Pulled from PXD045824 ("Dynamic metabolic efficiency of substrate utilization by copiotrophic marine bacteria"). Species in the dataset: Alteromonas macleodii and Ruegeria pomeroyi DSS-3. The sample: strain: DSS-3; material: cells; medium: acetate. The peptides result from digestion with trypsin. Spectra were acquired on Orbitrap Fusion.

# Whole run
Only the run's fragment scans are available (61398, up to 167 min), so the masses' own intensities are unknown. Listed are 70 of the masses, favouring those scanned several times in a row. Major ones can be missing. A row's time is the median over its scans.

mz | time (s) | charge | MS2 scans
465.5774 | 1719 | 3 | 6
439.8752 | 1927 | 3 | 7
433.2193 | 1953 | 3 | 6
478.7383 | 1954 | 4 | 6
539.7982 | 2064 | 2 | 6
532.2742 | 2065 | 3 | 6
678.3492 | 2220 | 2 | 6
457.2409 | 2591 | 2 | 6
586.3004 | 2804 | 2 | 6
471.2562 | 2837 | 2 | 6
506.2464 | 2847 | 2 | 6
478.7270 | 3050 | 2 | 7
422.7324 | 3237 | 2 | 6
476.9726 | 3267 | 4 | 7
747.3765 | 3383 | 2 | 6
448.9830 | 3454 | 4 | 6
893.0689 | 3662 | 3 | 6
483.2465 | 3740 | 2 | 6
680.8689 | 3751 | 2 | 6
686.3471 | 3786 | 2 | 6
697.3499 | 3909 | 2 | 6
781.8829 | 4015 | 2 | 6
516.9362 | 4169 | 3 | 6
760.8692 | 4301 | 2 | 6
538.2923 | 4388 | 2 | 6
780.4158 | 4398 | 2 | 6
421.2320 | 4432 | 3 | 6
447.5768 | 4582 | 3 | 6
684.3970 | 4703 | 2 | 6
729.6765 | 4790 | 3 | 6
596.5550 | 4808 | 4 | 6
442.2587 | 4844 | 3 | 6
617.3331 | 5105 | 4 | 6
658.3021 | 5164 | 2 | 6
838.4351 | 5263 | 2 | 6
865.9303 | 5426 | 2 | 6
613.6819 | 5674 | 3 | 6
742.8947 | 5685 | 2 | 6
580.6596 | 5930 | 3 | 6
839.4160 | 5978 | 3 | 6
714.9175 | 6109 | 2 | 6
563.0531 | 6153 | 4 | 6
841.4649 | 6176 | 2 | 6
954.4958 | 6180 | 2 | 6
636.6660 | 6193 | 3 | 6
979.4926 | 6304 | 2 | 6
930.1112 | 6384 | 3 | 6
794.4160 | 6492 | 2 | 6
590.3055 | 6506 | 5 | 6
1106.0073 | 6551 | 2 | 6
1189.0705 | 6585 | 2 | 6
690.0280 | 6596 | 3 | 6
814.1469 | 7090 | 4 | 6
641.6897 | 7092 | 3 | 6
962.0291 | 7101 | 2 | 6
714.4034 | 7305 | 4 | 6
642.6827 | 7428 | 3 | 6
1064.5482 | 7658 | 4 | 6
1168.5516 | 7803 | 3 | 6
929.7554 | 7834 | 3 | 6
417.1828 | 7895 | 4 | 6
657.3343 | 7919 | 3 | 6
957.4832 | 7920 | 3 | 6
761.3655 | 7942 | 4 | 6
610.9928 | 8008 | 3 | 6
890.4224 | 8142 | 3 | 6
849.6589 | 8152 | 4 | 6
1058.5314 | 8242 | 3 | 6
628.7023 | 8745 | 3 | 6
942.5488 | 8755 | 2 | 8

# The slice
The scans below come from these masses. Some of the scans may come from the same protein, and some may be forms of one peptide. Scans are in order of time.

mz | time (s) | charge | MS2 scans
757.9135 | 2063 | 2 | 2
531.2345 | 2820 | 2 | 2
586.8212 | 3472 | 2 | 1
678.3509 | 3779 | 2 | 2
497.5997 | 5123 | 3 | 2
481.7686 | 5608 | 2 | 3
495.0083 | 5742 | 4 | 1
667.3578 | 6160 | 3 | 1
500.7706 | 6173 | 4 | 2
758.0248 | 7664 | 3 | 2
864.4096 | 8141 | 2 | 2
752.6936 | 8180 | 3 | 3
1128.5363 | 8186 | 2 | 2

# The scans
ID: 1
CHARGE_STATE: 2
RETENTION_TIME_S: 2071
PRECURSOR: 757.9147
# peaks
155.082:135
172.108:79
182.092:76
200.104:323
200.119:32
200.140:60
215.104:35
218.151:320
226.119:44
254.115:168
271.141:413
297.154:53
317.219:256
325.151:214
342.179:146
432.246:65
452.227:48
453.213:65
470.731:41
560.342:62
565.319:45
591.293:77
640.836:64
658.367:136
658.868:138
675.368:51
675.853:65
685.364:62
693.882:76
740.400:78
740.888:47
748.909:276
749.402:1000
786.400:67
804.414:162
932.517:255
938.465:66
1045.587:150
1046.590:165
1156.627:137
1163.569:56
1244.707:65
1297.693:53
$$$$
Interpreted peaks: 172.11 is a2 | 182.09 is b2-H2O | 200.10 is b2 | 200.14 is y2-H2O | 215.10 is int. DV | 218.15 is y2 | 254.12 is b3-NH3 | 271.14 is b3 | 317.22 is y3 | 325.15 is b4-NH3 | 342.18 is b4 | 432.25 is y4 | 452.23 is b5-H2O | 453.21 is b5-NH3 | 560.34 is y5 | 565.32 is b6-H2O | 591.29 is b11-NH3^2 | 640.84 is b12-NH3^2 | 658.37 is y12^2 | 658.87 is y12^2 iso1 | 675.37 is y6 | 675.85 is b13-H2O^2 | 685.36 is y13-NH3^2 | 693.88 is y13^2 | 748.91 is precursor-H2O^2 | 749.40 is precursor-NH3^2 | 786.40 is y7-H2O | 804.41 is y7 | 932.52 is y8 | 938.47 is b9-NH3 | 1045.59 is y9 | 1046.59 is y9 iso1 | 1156.63 is y10-NH3 | 1244.71 is y11 | 1297.69 is b12
Suggested sequence: QAAAQLKEDKDVAK, probability 99%

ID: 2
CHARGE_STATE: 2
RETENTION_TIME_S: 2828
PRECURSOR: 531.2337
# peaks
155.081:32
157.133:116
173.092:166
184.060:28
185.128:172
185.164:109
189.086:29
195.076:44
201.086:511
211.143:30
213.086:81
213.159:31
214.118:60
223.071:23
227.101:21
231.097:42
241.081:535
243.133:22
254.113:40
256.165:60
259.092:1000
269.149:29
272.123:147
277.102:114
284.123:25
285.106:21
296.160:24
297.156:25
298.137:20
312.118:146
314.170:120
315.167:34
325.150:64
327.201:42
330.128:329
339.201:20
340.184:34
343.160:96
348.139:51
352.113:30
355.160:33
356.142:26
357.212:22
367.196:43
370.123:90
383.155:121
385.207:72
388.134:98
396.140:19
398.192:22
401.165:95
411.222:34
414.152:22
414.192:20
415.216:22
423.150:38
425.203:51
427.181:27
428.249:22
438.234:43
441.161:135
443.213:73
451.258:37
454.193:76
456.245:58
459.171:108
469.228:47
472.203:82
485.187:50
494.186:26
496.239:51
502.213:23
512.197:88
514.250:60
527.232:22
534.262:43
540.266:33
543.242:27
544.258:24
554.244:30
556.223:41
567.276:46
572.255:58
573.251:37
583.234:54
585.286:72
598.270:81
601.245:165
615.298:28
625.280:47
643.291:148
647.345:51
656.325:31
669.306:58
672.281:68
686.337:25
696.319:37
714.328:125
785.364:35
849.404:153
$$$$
Interpreted peaks: 157.13 is a2 | 185.13 is b2 | 214.12 is int. AAA | 254.11 is int. EAA-H2O | 259.09 is y2-H2O | 272.12 is int. EAA | 277.10 is y2 | 296.16 is b3-H2O | 314.17 is b3 | 330.13 is y3-H2O | 343.16 is int. EAAA | 348.14 is y3 | 370.12 is int. EEE-H2O | 388.13 is int. EEE | 401.17 is y4-H2O | 415.22 is a4 | 425.20 is b4-H2O | 443.21 is b4 | 459.17 is int. AEEE | 472.20 is y5-H2O | 544.26 is a5 | 554.24 is b5-H2O | 572.26 is b5 | 601.25 is y6-H2O | 615.30 is a6 | 625.28 is b6-H2O | 643.29 is b6 | 686.34 is a7 | 696.32 is b7-H2O | 714.33 is b7 | 785.36 is b8
Suggested sequence: LAEEEAAAEE, probability 99%

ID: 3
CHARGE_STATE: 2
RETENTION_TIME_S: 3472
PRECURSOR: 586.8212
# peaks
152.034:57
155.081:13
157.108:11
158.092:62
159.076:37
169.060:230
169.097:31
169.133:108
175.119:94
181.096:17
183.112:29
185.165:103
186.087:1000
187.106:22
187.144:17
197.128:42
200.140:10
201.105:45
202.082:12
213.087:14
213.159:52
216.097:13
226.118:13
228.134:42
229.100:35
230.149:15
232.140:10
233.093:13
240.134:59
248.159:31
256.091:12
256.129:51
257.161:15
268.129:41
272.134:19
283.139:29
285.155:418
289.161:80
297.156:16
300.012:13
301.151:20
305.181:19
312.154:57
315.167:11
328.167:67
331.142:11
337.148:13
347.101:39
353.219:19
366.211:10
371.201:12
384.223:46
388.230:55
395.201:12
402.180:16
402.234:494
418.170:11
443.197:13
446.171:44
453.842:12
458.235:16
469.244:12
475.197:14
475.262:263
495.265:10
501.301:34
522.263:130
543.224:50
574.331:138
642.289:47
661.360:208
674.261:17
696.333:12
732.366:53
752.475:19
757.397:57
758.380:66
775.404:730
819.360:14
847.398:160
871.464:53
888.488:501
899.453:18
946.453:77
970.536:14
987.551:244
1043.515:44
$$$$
Interpreted peaks: 157.11 is y1-H2O | 158.09 is a2 | 169.06 is b2-NH3 | 169.10 is int. SV-H2O | 175.12 is y1 | 185.17 is int. VI-CO | 186.09 is b2 | 187.11 is int. SV | 200.14 is int. QV-CO | 202.08 is int. NS | 213.16 is int. VI | 228.13 is int. QV | 232.14 is y2 | 257.16 is a3 | 268.13 is b3-NH3 | 272.13 is y3-NH3 | 283.14 is int. NSV-H2O | 285.16 is b3 | 289.16 is y3 | 297.16 is int. INS-H2O | 301.15 is int. NSV | 315.17 is int. INS | 371.20 is y4-NH3 | 388.23 is y4 | 458.24 is y5-NH3 | 475.26 is y5 | 574.33 is y6 | 661.36 is y7 | 757.40 is y8-H2O | 758.38 is y8-NH3 | 775.40 is y8 | 871.46 is y9-NH3 | 888.49 is y9 | 970.54 is y10-NH3 | 987.55 is y10
Suggested sequence: GQVINSVSVGGR, probability 99%

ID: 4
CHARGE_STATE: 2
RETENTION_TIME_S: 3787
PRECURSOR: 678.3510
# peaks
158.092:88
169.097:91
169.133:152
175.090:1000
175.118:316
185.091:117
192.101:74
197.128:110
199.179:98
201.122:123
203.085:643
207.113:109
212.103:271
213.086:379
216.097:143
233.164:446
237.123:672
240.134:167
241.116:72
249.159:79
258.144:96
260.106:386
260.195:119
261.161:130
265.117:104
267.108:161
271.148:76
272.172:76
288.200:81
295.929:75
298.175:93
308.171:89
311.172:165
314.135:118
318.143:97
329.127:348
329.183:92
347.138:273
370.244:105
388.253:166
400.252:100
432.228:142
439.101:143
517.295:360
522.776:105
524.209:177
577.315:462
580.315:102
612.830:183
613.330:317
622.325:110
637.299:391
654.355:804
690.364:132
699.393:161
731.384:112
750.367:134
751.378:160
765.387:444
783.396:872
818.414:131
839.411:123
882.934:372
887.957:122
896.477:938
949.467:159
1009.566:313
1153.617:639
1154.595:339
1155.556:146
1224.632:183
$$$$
Interpreted peaks: 175.09 is a2 | 201.12 is int. SL | 203.09 is b2 | 216.10 is int. AGS | 240.13 is int. GSL-H2O | 258.14 is int. GSL | 260.11 is b3 | 260.20 is y2 | 267.11 is int. EH | 329.13 is b4-H2O | 329.18 is int. AGSL | 347.14 is b4 | 370.24 is y3-H2O | 388.25 is y3 | 517.30 is y4 | 524.21 is int. EHEQ | 577.32 is y10^2 | 612.83 is y11^2 | 654.36 is y5 | 765.39 is y6-H2O | 783.40 is y6 | 839.41 is b8 | 896.48 is y7 | 1009.57 is y8 | 1153.62 is y10
Suggested sequence: MAGSLIEHEQIK, probability 99%

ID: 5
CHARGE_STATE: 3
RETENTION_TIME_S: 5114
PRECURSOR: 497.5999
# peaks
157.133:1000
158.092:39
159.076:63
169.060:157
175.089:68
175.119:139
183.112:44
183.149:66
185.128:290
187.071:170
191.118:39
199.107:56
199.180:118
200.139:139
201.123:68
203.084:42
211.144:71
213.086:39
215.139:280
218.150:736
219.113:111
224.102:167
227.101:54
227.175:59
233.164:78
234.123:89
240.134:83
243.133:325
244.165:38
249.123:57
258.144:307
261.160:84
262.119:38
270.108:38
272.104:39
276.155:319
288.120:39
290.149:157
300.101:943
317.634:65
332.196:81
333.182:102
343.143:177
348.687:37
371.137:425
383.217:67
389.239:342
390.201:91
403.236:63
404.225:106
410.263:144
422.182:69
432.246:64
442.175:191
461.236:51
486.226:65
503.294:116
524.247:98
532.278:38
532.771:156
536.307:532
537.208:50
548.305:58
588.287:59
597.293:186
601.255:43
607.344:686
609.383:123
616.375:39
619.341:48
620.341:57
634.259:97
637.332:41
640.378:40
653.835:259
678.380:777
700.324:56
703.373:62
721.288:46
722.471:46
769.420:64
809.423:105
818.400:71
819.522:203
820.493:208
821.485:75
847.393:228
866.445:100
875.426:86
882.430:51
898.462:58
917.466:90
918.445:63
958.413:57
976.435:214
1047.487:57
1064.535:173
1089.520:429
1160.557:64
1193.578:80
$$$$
Interpreted peaks: 157.13 is a2 | 185.13 is b2 | 200.14 is y2-H2O | 201.12 is y2-NH3 | 218.15 is y2 | 390.20 is int. IEF | 432.25 is y4 | 532.77 is y9^2 | 588.29 is y10-H2O^2 | 597.29 is y10^2 | 653.84 is y11^2 | 703.37 is y6 | 818.40 is y7 | 917.47 is y8 | 1064.54 is y9 | 1193.58 is y10
Suggested sequence: AIIEFVDRDVDAK, probability 99%

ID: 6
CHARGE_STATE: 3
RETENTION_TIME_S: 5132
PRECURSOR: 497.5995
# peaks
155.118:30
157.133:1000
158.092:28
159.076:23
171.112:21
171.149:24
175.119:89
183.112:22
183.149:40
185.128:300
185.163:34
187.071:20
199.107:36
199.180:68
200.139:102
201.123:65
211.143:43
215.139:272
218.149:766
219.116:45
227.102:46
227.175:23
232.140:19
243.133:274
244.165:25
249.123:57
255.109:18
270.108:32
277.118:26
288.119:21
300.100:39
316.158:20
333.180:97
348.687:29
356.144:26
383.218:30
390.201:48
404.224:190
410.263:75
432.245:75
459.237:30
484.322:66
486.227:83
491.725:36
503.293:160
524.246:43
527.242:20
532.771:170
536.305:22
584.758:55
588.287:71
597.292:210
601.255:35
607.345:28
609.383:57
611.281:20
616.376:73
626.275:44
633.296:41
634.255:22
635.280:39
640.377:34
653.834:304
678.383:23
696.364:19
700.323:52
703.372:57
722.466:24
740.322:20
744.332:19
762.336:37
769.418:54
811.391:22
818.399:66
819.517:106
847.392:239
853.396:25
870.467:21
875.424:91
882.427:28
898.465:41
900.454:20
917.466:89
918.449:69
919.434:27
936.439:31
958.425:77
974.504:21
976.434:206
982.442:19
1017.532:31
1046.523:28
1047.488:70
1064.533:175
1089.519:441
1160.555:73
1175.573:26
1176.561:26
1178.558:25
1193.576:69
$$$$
The same precursor as scan 5 and at about the same time. Shared peaks include that scan's y6, y7, y8, y9, y9^2, y10, y10^2 and y11^2.
Interpreted peaks: 157.13 is a2 | 159.08 is int. DA-CO | 185.13 is b2 | 187.07 is int. DA | 199.18 is int. II-CO | 200.14 is y2-H2O | 201.12 is y2-NH3 | 215.14 is int. IE-CO | 218.15 is y2 | 227.18 is int. II | 243.13 is int. IE | 249.12 is int. EF-CO | 277.12 is int. EF | 333.18 is y3 | 390.20 is int. IEF | 432.25 is y4 | 459.24 is y8^2 | 486.23 is int. VDRD | 532.77 is y9^2 | 588.29 is y10-H2O^2 | 597.29 is y10^2 | 653.83 is y11^2 | 703.37 is y6 | 818.40 is y7 | 917.47 is y8 | 1046.52 is y9-H2O | 1064.53 is y9 | 1175.57 is y10-H2O | 1176.56 is y10-NH3 | 1193.58 is y10
Suggested sequence: AIIEFVDRDVDAK, probability 99%

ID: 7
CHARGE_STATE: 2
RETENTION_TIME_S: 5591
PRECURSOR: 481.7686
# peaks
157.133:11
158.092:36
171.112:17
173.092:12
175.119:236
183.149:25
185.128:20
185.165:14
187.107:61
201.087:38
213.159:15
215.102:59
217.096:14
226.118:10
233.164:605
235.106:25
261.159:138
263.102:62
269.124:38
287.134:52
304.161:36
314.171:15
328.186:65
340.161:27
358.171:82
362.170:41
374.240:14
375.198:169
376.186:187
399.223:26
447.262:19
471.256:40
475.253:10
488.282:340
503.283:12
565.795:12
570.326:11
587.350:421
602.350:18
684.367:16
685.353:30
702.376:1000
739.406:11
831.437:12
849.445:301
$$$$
Interpreted peaks: 157.13 is int. LA-CO | 158.09 is y1-NH3 | 173.09 is int. AE-CO | 175.12 is y1 | 185.13 is int. LA | 185.17 is int. VL-CO | 187.11 is int. DV-CO | 201.09 is int. AE | 213.16 is int. VL | 215.10 is int. DV | 233.16 is a2 | 235.11 is int. FD-CO | 261.16 is b2 | 263.10 is int. FD | 287.13 is y2-NH3 | 304.16 is y2 | 314.17 is int. LAE | 328.19 is int. DVL | 358.17 is b3-H2O | 362.17 is int. FDV | 375.20 is y3 | 376.19 is b3 | 399.22 is int. DVLA | 447.26 is a4 | 471.26 is y4-NH3 | 475.25 is b4 | 488.28 is y4 | 570.33 is b5-H2O | 587.35 is y5 | 684.37 is y6-H2O | 685.35 is y6-NH3 | 702.38 is y6 | 831.44 is y7-H2O | 849.45 is y7
Suggested sequence: LFDVLAER, probability 99%
Looks chimeric with: TPLYDLHVELGGK/3 at m/z 481.26, with 374.24 is y4 | 503.28 is y5 | 602.35 is y6 | 739.41 is y7

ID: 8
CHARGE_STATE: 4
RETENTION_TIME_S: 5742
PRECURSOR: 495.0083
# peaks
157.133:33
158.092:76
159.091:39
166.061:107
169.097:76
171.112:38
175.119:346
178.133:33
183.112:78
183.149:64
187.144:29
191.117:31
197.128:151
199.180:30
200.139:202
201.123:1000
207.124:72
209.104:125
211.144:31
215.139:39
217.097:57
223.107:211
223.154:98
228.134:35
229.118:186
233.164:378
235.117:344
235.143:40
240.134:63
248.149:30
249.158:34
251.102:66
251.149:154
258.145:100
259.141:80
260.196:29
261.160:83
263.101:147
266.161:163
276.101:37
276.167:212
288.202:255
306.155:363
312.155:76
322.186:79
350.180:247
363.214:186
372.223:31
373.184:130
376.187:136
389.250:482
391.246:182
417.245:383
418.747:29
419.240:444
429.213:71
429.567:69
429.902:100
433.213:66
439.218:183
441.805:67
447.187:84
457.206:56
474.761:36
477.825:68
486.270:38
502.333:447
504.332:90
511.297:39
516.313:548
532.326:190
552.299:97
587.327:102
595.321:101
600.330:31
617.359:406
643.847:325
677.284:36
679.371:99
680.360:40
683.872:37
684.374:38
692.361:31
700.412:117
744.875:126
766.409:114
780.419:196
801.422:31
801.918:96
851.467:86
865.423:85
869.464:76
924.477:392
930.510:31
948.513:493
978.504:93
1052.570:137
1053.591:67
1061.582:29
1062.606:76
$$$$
Interpreted peaks: 233.16 is a2 | 258.15 is y2-H2O | 261.16 is b2 | 376.19 is b3 | 429.57 is y10^3 | 429.90 is y10^3 iso1 | 439.22 is y3 | 552.30 is y4 | 595.32 is y9^2 | 643.85 is y10^2 | 680.36 is y5 | 692.36 is y11-H2O^2 | 744.88 is y12^2 | 801.42 is y13^2 | 924.48 is y7 | 1052.57 is y8
Suggested sequence: LFDISDPHKPFQIYEK, probability 99%
Looks chimeric with: IPAHLPAYDILTR/3 at m/z 493.95, with 175.12 is y1 | 211.14 is b2 | 276.17 is y2 | 389.25 is y3 | 419.24 is b4 | 502.33 is y4 | 532.33 is b5 | 617.36 is y5 | 700.41 is b7 | 780.42 is y6 | 948.51 is y8 | 978.50 is b9

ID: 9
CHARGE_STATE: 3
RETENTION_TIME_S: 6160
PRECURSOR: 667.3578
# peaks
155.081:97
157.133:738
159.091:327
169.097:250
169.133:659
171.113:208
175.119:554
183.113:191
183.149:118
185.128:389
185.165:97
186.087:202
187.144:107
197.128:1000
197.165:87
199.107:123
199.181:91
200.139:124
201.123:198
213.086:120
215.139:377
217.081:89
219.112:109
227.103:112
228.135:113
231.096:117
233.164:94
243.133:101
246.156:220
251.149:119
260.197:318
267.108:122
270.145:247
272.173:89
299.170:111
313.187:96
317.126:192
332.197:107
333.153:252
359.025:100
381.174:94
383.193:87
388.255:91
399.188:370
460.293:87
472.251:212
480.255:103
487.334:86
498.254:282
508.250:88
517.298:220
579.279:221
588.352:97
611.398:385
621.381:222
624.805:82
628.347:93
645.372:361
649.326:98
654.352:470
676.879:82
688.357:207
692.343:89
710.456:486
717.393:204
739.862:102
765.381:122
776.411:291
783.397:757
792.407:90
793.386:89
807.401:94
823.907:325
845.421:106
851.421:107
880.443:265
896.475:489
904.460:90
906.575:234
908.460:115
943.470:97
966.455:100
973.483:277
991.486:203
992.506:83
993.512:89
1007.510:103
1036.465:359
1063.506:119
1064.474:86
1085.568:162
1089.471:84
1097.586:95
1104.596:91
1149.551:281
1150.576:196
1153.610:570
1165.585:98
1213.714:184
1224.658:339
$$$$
Against scan 4, the neutral mass is about 644.36 Da heavier. Shared peaks include scan 4's y2, y3, y4, y5, y6, y7 and y10. Moved by the same mass: scan 4's b3 to 904.46 (b9 here), b4 to 991.49 (b10 here).
Interpreted peaks: 183.11 is b2-NH3 | 200.14 is b2 | 260.20 is y2 | 317.13 is int. ANM | 332.20 is int. ALF | 333.15 is int. FAN | 383.19 is y6-H2O^2 | 388.26 is y3 | 460.29 is b4 | 508.25 is int. HEQI | 517.30 is y4 | 628.35 is b6-NH3 | 645.37 is b6 | 654.35 is y5 | 765.38 is y6-H2O | 776.41 is b7 | 783.40 is y6 | 896.48 is y7 | 904.46 is b9 | 973.48 is b10-H2O | 991.49 is b10 | 1104.60 is b11 | 1153.61 is y10 | 1224.66 is y11
Suggested sequence: KALFANMAGSLIEHEQIK, probability 99%

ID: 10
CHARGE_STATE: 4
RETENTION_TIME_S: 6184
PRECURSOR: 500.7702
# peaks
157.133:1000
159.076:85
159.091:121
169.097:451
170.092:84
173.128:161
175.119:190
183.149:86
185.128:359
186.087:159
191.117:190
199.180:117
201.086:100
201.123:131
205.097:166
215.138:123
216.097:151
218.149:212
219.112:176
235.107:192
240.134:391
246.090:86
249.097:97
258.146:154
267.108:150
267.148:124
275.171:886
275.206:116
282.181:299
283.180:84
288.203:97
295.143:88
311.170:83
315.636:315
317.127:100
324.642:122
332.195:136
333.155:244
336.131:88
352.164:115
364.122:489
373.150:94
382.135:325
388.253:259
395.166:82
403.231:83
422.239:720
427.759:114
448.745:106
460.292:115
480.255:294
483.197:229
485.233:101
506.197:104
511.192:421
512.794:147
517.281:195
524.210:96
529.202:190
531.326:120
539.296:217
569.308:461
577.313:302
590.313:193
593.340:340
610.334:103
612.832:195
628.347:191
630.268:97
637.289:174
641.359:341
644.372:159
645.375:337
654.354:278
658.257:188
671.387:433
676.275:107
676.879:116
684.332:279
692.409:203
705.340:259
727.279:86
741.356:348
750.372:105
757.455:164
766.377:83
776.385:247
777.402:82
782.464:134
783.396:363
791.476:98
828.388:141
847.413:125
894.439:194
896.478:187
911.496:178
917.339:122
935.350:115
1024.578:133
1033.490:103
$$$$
The same neutral mass as scan 9, in a different charge state and at about the same time. Recurring here: that scan's b4, b6, y3, y5, y6 and y7.
Interpreted peaks: 388.25 is y3 | 448.75 is y7^2 | 460.29 is b4 | 531.33 is b5 | 577.31 is y10^2 | 612.83 is y11^2 | 628.35 is b6-NH3 | 645.38 is b6 | 654.35 is y5 | 766.38 is y6-NH3 | 783.40 is y6 | 896.48 is y7
Suggested sequence: KALFANMAGSLIEHEQIK, probability 90%

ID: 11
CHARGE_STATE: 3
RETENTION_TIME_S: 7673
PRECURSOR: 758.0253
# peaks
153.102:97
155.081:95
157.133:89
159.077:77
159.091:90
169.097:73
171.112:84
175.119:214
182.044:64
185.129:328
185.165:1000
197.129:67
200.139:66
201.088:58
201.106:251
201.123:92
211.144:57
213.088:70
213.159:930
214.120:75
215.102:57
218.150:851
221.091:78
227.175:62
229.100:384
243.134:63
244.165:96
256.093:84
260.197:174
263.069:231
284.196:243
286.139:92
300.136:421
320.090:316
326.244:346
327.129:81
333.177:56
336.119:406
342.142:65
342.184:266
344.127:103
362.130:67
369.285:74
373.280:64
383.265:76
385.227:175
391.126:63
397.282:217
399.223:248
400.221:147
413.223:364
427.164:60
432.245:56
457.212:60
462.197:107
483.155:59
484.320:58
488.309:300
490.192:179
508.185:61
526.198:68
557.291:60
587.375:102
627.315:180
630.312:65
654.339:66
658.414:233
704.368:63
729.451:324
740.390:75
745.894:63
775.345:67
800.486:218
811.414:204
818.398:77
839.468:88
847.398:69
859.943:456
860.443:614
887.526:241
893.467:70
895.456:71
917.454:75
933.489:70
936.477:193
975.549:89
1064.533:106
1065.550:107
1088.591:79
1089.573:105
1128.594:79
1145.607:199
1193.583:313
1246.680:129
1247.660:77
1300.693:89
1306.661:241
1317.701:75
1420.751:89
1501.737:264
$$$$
Compared with scan 5, the neutral mass is about 781.28 Da heavier. Recurring here: that scan's y2, y4, y7, y9 and y10.
Interpreted peaks: 200.14 is y2-H2O | 201.12 is y2-NH3 | 218.15 is y2 | 221.09 is b2 | 333.18 is y3 | 336.12 is b3 | 432.25 is y4 | 483.16 is b4 | 490.19 is b5-CH4SO | 745.89 is y13^2 | 811.41 is y14^2 | 818.40 is y7 | 859.94 is y15^2 | 860.44 is y15^2 iso1 | 895.46 is y16^2 | 1064.53 is y9 | 1193.58 is y10 | 1306.66 is y11
Suggested sequence: YGDM(+15.99)APMAIIEFVDRDVDAK, probability 99%
Looks chimeric with: LVIAVDPMLATGNSSAAAVDLLK/3 at m/z 757.09, with 213.16 is b2 | 260.20 is y2 | 326.24 is b3 | 373.28 is y3 | 397.28 is b4 | 488.31 is y4 | 587.38 is y5 | 658.41 is y6 | 729.45 is y7 | 800.49 is y8 | 839.47 is b8 | 1088.59 is y11 | 1145.61 is y12 | 1317.70 is y14

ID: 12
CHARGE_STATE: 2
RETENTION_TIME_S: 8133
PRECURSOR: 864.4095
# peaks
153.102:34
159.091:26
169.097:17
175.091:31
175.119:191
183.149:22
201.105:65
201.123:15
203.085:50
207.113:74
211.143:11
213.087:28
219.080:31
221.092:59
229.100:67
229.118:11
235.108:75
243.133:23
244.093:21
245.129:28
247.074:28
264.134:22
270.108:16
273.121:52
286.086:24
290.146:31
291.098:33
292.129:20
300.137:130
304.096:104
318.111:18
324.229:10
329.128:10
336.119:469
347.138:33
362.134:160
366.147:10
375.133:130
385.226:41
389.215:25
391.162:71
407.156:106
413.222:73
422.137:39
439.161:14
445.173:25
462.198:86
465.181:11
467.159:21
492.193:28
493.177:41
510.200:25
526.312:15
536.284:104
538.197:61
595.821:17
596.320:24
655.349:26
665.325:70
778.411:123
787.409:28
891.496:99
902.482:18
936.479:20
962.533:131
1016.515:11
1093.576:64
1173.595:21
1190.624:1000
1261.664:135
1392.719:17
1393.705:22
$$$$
Interpreted peaks: 169.10 is int. AP | 175.12 is y1 | 201.11 is int. PM-CO | 203.09 is b2-H2O | 219.08 is int. DM-CO | 221.09 is b2 | 229.10 is int. PM | 243.13 is int. IE | 247.07 is int. DM | 273.12 is y2-NH3 | 290.15 is y2 | 300.14 is int. MAP | 304.10 is int. GDM | 318.11 is b3-H2O | 336.12 is b3 | 375.13 is int. GDMA | 389.22 is y3 | 413.22 is int. PMAI | 467.16 is b4 | 510.20 is a5 | 536.28 is y4 | 538.20 is b5 | 595.82 is y10^2 | 596.32 is y10^2 iso1 | 655.35 is int. PMAIIE | 665.33 is y5 | 778.41 is y6 | 891.50 is y7 | 962.53 is y8 | 1093.58 is y9 | 1173.60 is y10-NH3 | 1190.62 is y10 | 1261.66 is y11
Suggested sequence: YGDMAPMAIIEFVDR, probability 99%

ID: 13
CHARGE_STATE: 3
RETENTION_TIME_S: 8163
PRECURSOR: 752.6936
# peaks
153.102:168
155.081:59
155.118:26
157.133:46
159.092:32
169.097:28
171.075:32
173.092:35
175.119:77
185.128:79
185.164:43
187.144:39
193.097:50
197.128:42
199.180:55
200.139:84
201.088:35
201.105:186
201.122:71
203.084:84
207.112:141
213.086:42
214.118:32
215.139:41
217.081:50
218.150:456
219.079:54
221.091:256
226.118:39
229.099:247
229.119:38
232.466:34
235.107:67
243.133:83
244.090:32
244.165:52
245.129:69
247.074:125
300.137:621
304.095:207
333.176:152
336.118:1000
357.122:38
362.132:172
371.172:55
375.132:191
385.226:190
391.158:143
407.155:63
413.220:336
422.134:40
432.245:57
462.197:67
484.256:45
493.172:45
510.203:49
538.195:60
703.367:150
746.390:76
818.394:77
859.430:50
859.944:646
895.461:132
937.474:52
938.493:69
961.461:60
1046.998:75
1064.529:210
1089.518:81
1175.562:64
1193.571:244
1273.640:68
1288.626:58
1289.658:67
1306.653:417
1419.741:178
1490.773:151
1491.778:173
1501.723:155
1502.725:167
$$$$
Relative to scan 11, this peptide measures about 16.00 Da lighter. Recurring here: that scan's y3, y4, y7, y9, y10, y11, y15^2 and y16^2.
Interpreted peaks: 157.13 is int. AI-CO | 169.10 is int. AP | 185.13 is int. AI | 193.10 is a2 | 200.14 is y2-H2O | 201.11 is int. PM-CO | 201.12 is y2-NH3 | 203.08 is b2-H2O | 215.14 is int. IE-CO | 218.15 is y2 | 219.08 is int. DM-CO | 221.09 is b2 | 229.10 is int. PM | 243.13 is int. IE | 247.07 is int. DM | 300.14 is int. MAP | 304.10 is int. GDM | 333.18 is y3 | 336.12 is b3 | 371.17 is int. APMA | 375.13 is int. GDMA | 413.22 is int. PMAI | 432.25 is y4 | 510.20 is a5 | 538.20 is b5 | 703.37 is y6 | 818.39 is y7 | 859.94 is y15^2 | 895.46 is y16^2 | 1047.00 is y19^2 | 1064.53 is y9 | 1175.56 is y10-H2O | 1193.57 is y10 | 1289.66 is y11-NH3 | 1306.65 is y11 | 1419.74 is y12 | 1490.77 is y13 | 1491.78 is y13 iso1
Suggested sequence: YGDMAPMAIIEFVDRDVDAK, probability 99%

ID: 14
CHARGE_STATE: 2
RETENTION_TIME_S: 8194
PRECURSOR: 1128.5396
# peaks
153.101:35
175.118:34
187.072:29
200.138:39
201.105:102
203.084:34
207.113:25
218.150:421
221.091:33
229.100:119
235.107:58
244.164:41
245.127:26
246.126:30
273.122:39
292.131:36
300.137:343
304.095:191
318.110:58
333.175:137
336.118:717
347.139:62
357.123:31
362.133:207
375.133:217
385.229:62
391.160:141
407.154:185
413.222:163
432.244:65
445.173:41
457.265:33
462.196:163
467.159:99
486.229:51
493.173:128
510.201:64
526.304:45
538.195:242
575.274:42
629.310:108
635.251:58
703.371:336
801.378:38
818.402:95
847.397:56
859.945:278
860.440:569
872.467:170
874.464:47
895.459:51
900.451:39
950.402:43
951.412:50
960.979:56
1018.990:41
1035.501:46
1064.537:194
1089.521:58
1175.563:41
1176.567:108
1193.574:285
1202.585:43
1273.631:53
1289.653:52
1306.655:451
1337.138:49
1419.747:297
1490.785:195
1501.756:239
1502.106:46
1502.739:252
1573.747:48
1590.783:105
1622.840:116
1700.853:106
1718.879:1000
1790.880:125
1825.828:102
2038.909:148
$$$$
The same neutral mass as scan 13, in a different charge state. The peaks in common include scan 13's y7, y9, y10, y11, y12, y13, y15^2 and y16^2.
Interpreted peaks: 187.07 is int. DA | 200.14 is y2-H2O | 201.11 is int. PM-CO | 203.08 is b2-H2O | 218.15 is y2 | 221.09 is b2 | 229.10 is int. PM | 300.14 is int. MAP | 304.10 is int. GDM | 318.11 is b3-H2O | 333.18 is y3 | 336.12 is b3 | 375.13 is int. GDMA | 413.22 is int. PMAI | 432.24 is y4 | 467.16 is b4 | 486.23 is int. VDRD | 510.20 is a5 | 526.30 is int. PMAII | 538.20 is b5 | 635.25 is b6 | 703.37 is y6 | 801.38 is y7-NH3 | 818.40 is y7 | 859.95 is y15^2 | 860.44 is y15^2 iso1 | 895.46 is y16^2 | 900.45 is y8-NH3 | 950.40 is b9 | 951.41 is b9 iso1 | 960.98 is y17^2 | 1064.54 is y9 | 1175.56 is y10-H2O | 1176.57 is y10-NH3 | 1193.57 is y10 | 1289.65 is y11-NH3 | 1306.66 is y11 | 1419.75 is y12 | 1490.79 is y13 | 1700.85 is y15-H2O | 1718.88 is y15 | 2038.91 is b18
Suggested sequence: YGDMAPMAIIEFVDRDVDAK, probability 99%

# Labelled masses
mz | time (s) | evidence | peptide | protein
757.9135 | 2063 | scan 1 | QAAAQLKEDKDVAK | rplQ
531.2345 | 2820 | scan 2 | LAEEEAAAEE | rplQ
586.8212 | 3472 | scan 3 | GQVINSVSVGGR | mtoX
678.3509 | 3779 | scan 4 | MAGSLIEHEQIK | rplQ
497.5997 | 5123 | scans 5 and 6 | AIIEFVDRDVDAK | rplQ
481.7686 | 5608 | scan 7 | LFDVLAER | rplQ
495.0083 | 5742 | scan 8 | LFDISDPHKPFQIYEK | mtoX
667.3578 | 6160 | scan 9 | KALFANMAGSLIEHEQIK | rplQ
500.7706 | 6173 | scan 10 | KALFANMAGSLIEHEQIK | rplQ
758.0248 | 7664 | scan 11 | YGDM(+15.99)APMAIIEFVDRDVDAK | rplQ
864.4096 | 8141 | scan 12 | YGDMAPMAIIEFVDR | rplQ
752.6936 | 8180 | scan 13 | YGDMAPMAIIEFVDRDVDAK | rplQ
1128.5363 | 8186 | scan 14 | YGDMAPMAIIEFVDRDVDAK | rplQ

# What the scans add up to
- Scans 1, 2, 4, 5, 6, 7, 9, 10, 11, 12, 13 and 14: 8 peptides of Large ribosomal subunit protein bL17 (rplQ, Q5LW31). These scans cover residues 18-35, 65-86, 104-123 and 131-140 of its 140 residues.
- Scans 3 and 8: 2 peptides of Methanethiol oxidase (mtoX, Q5LKW0). These scans cover residues 73-84 and 343-358 of its 436 residues.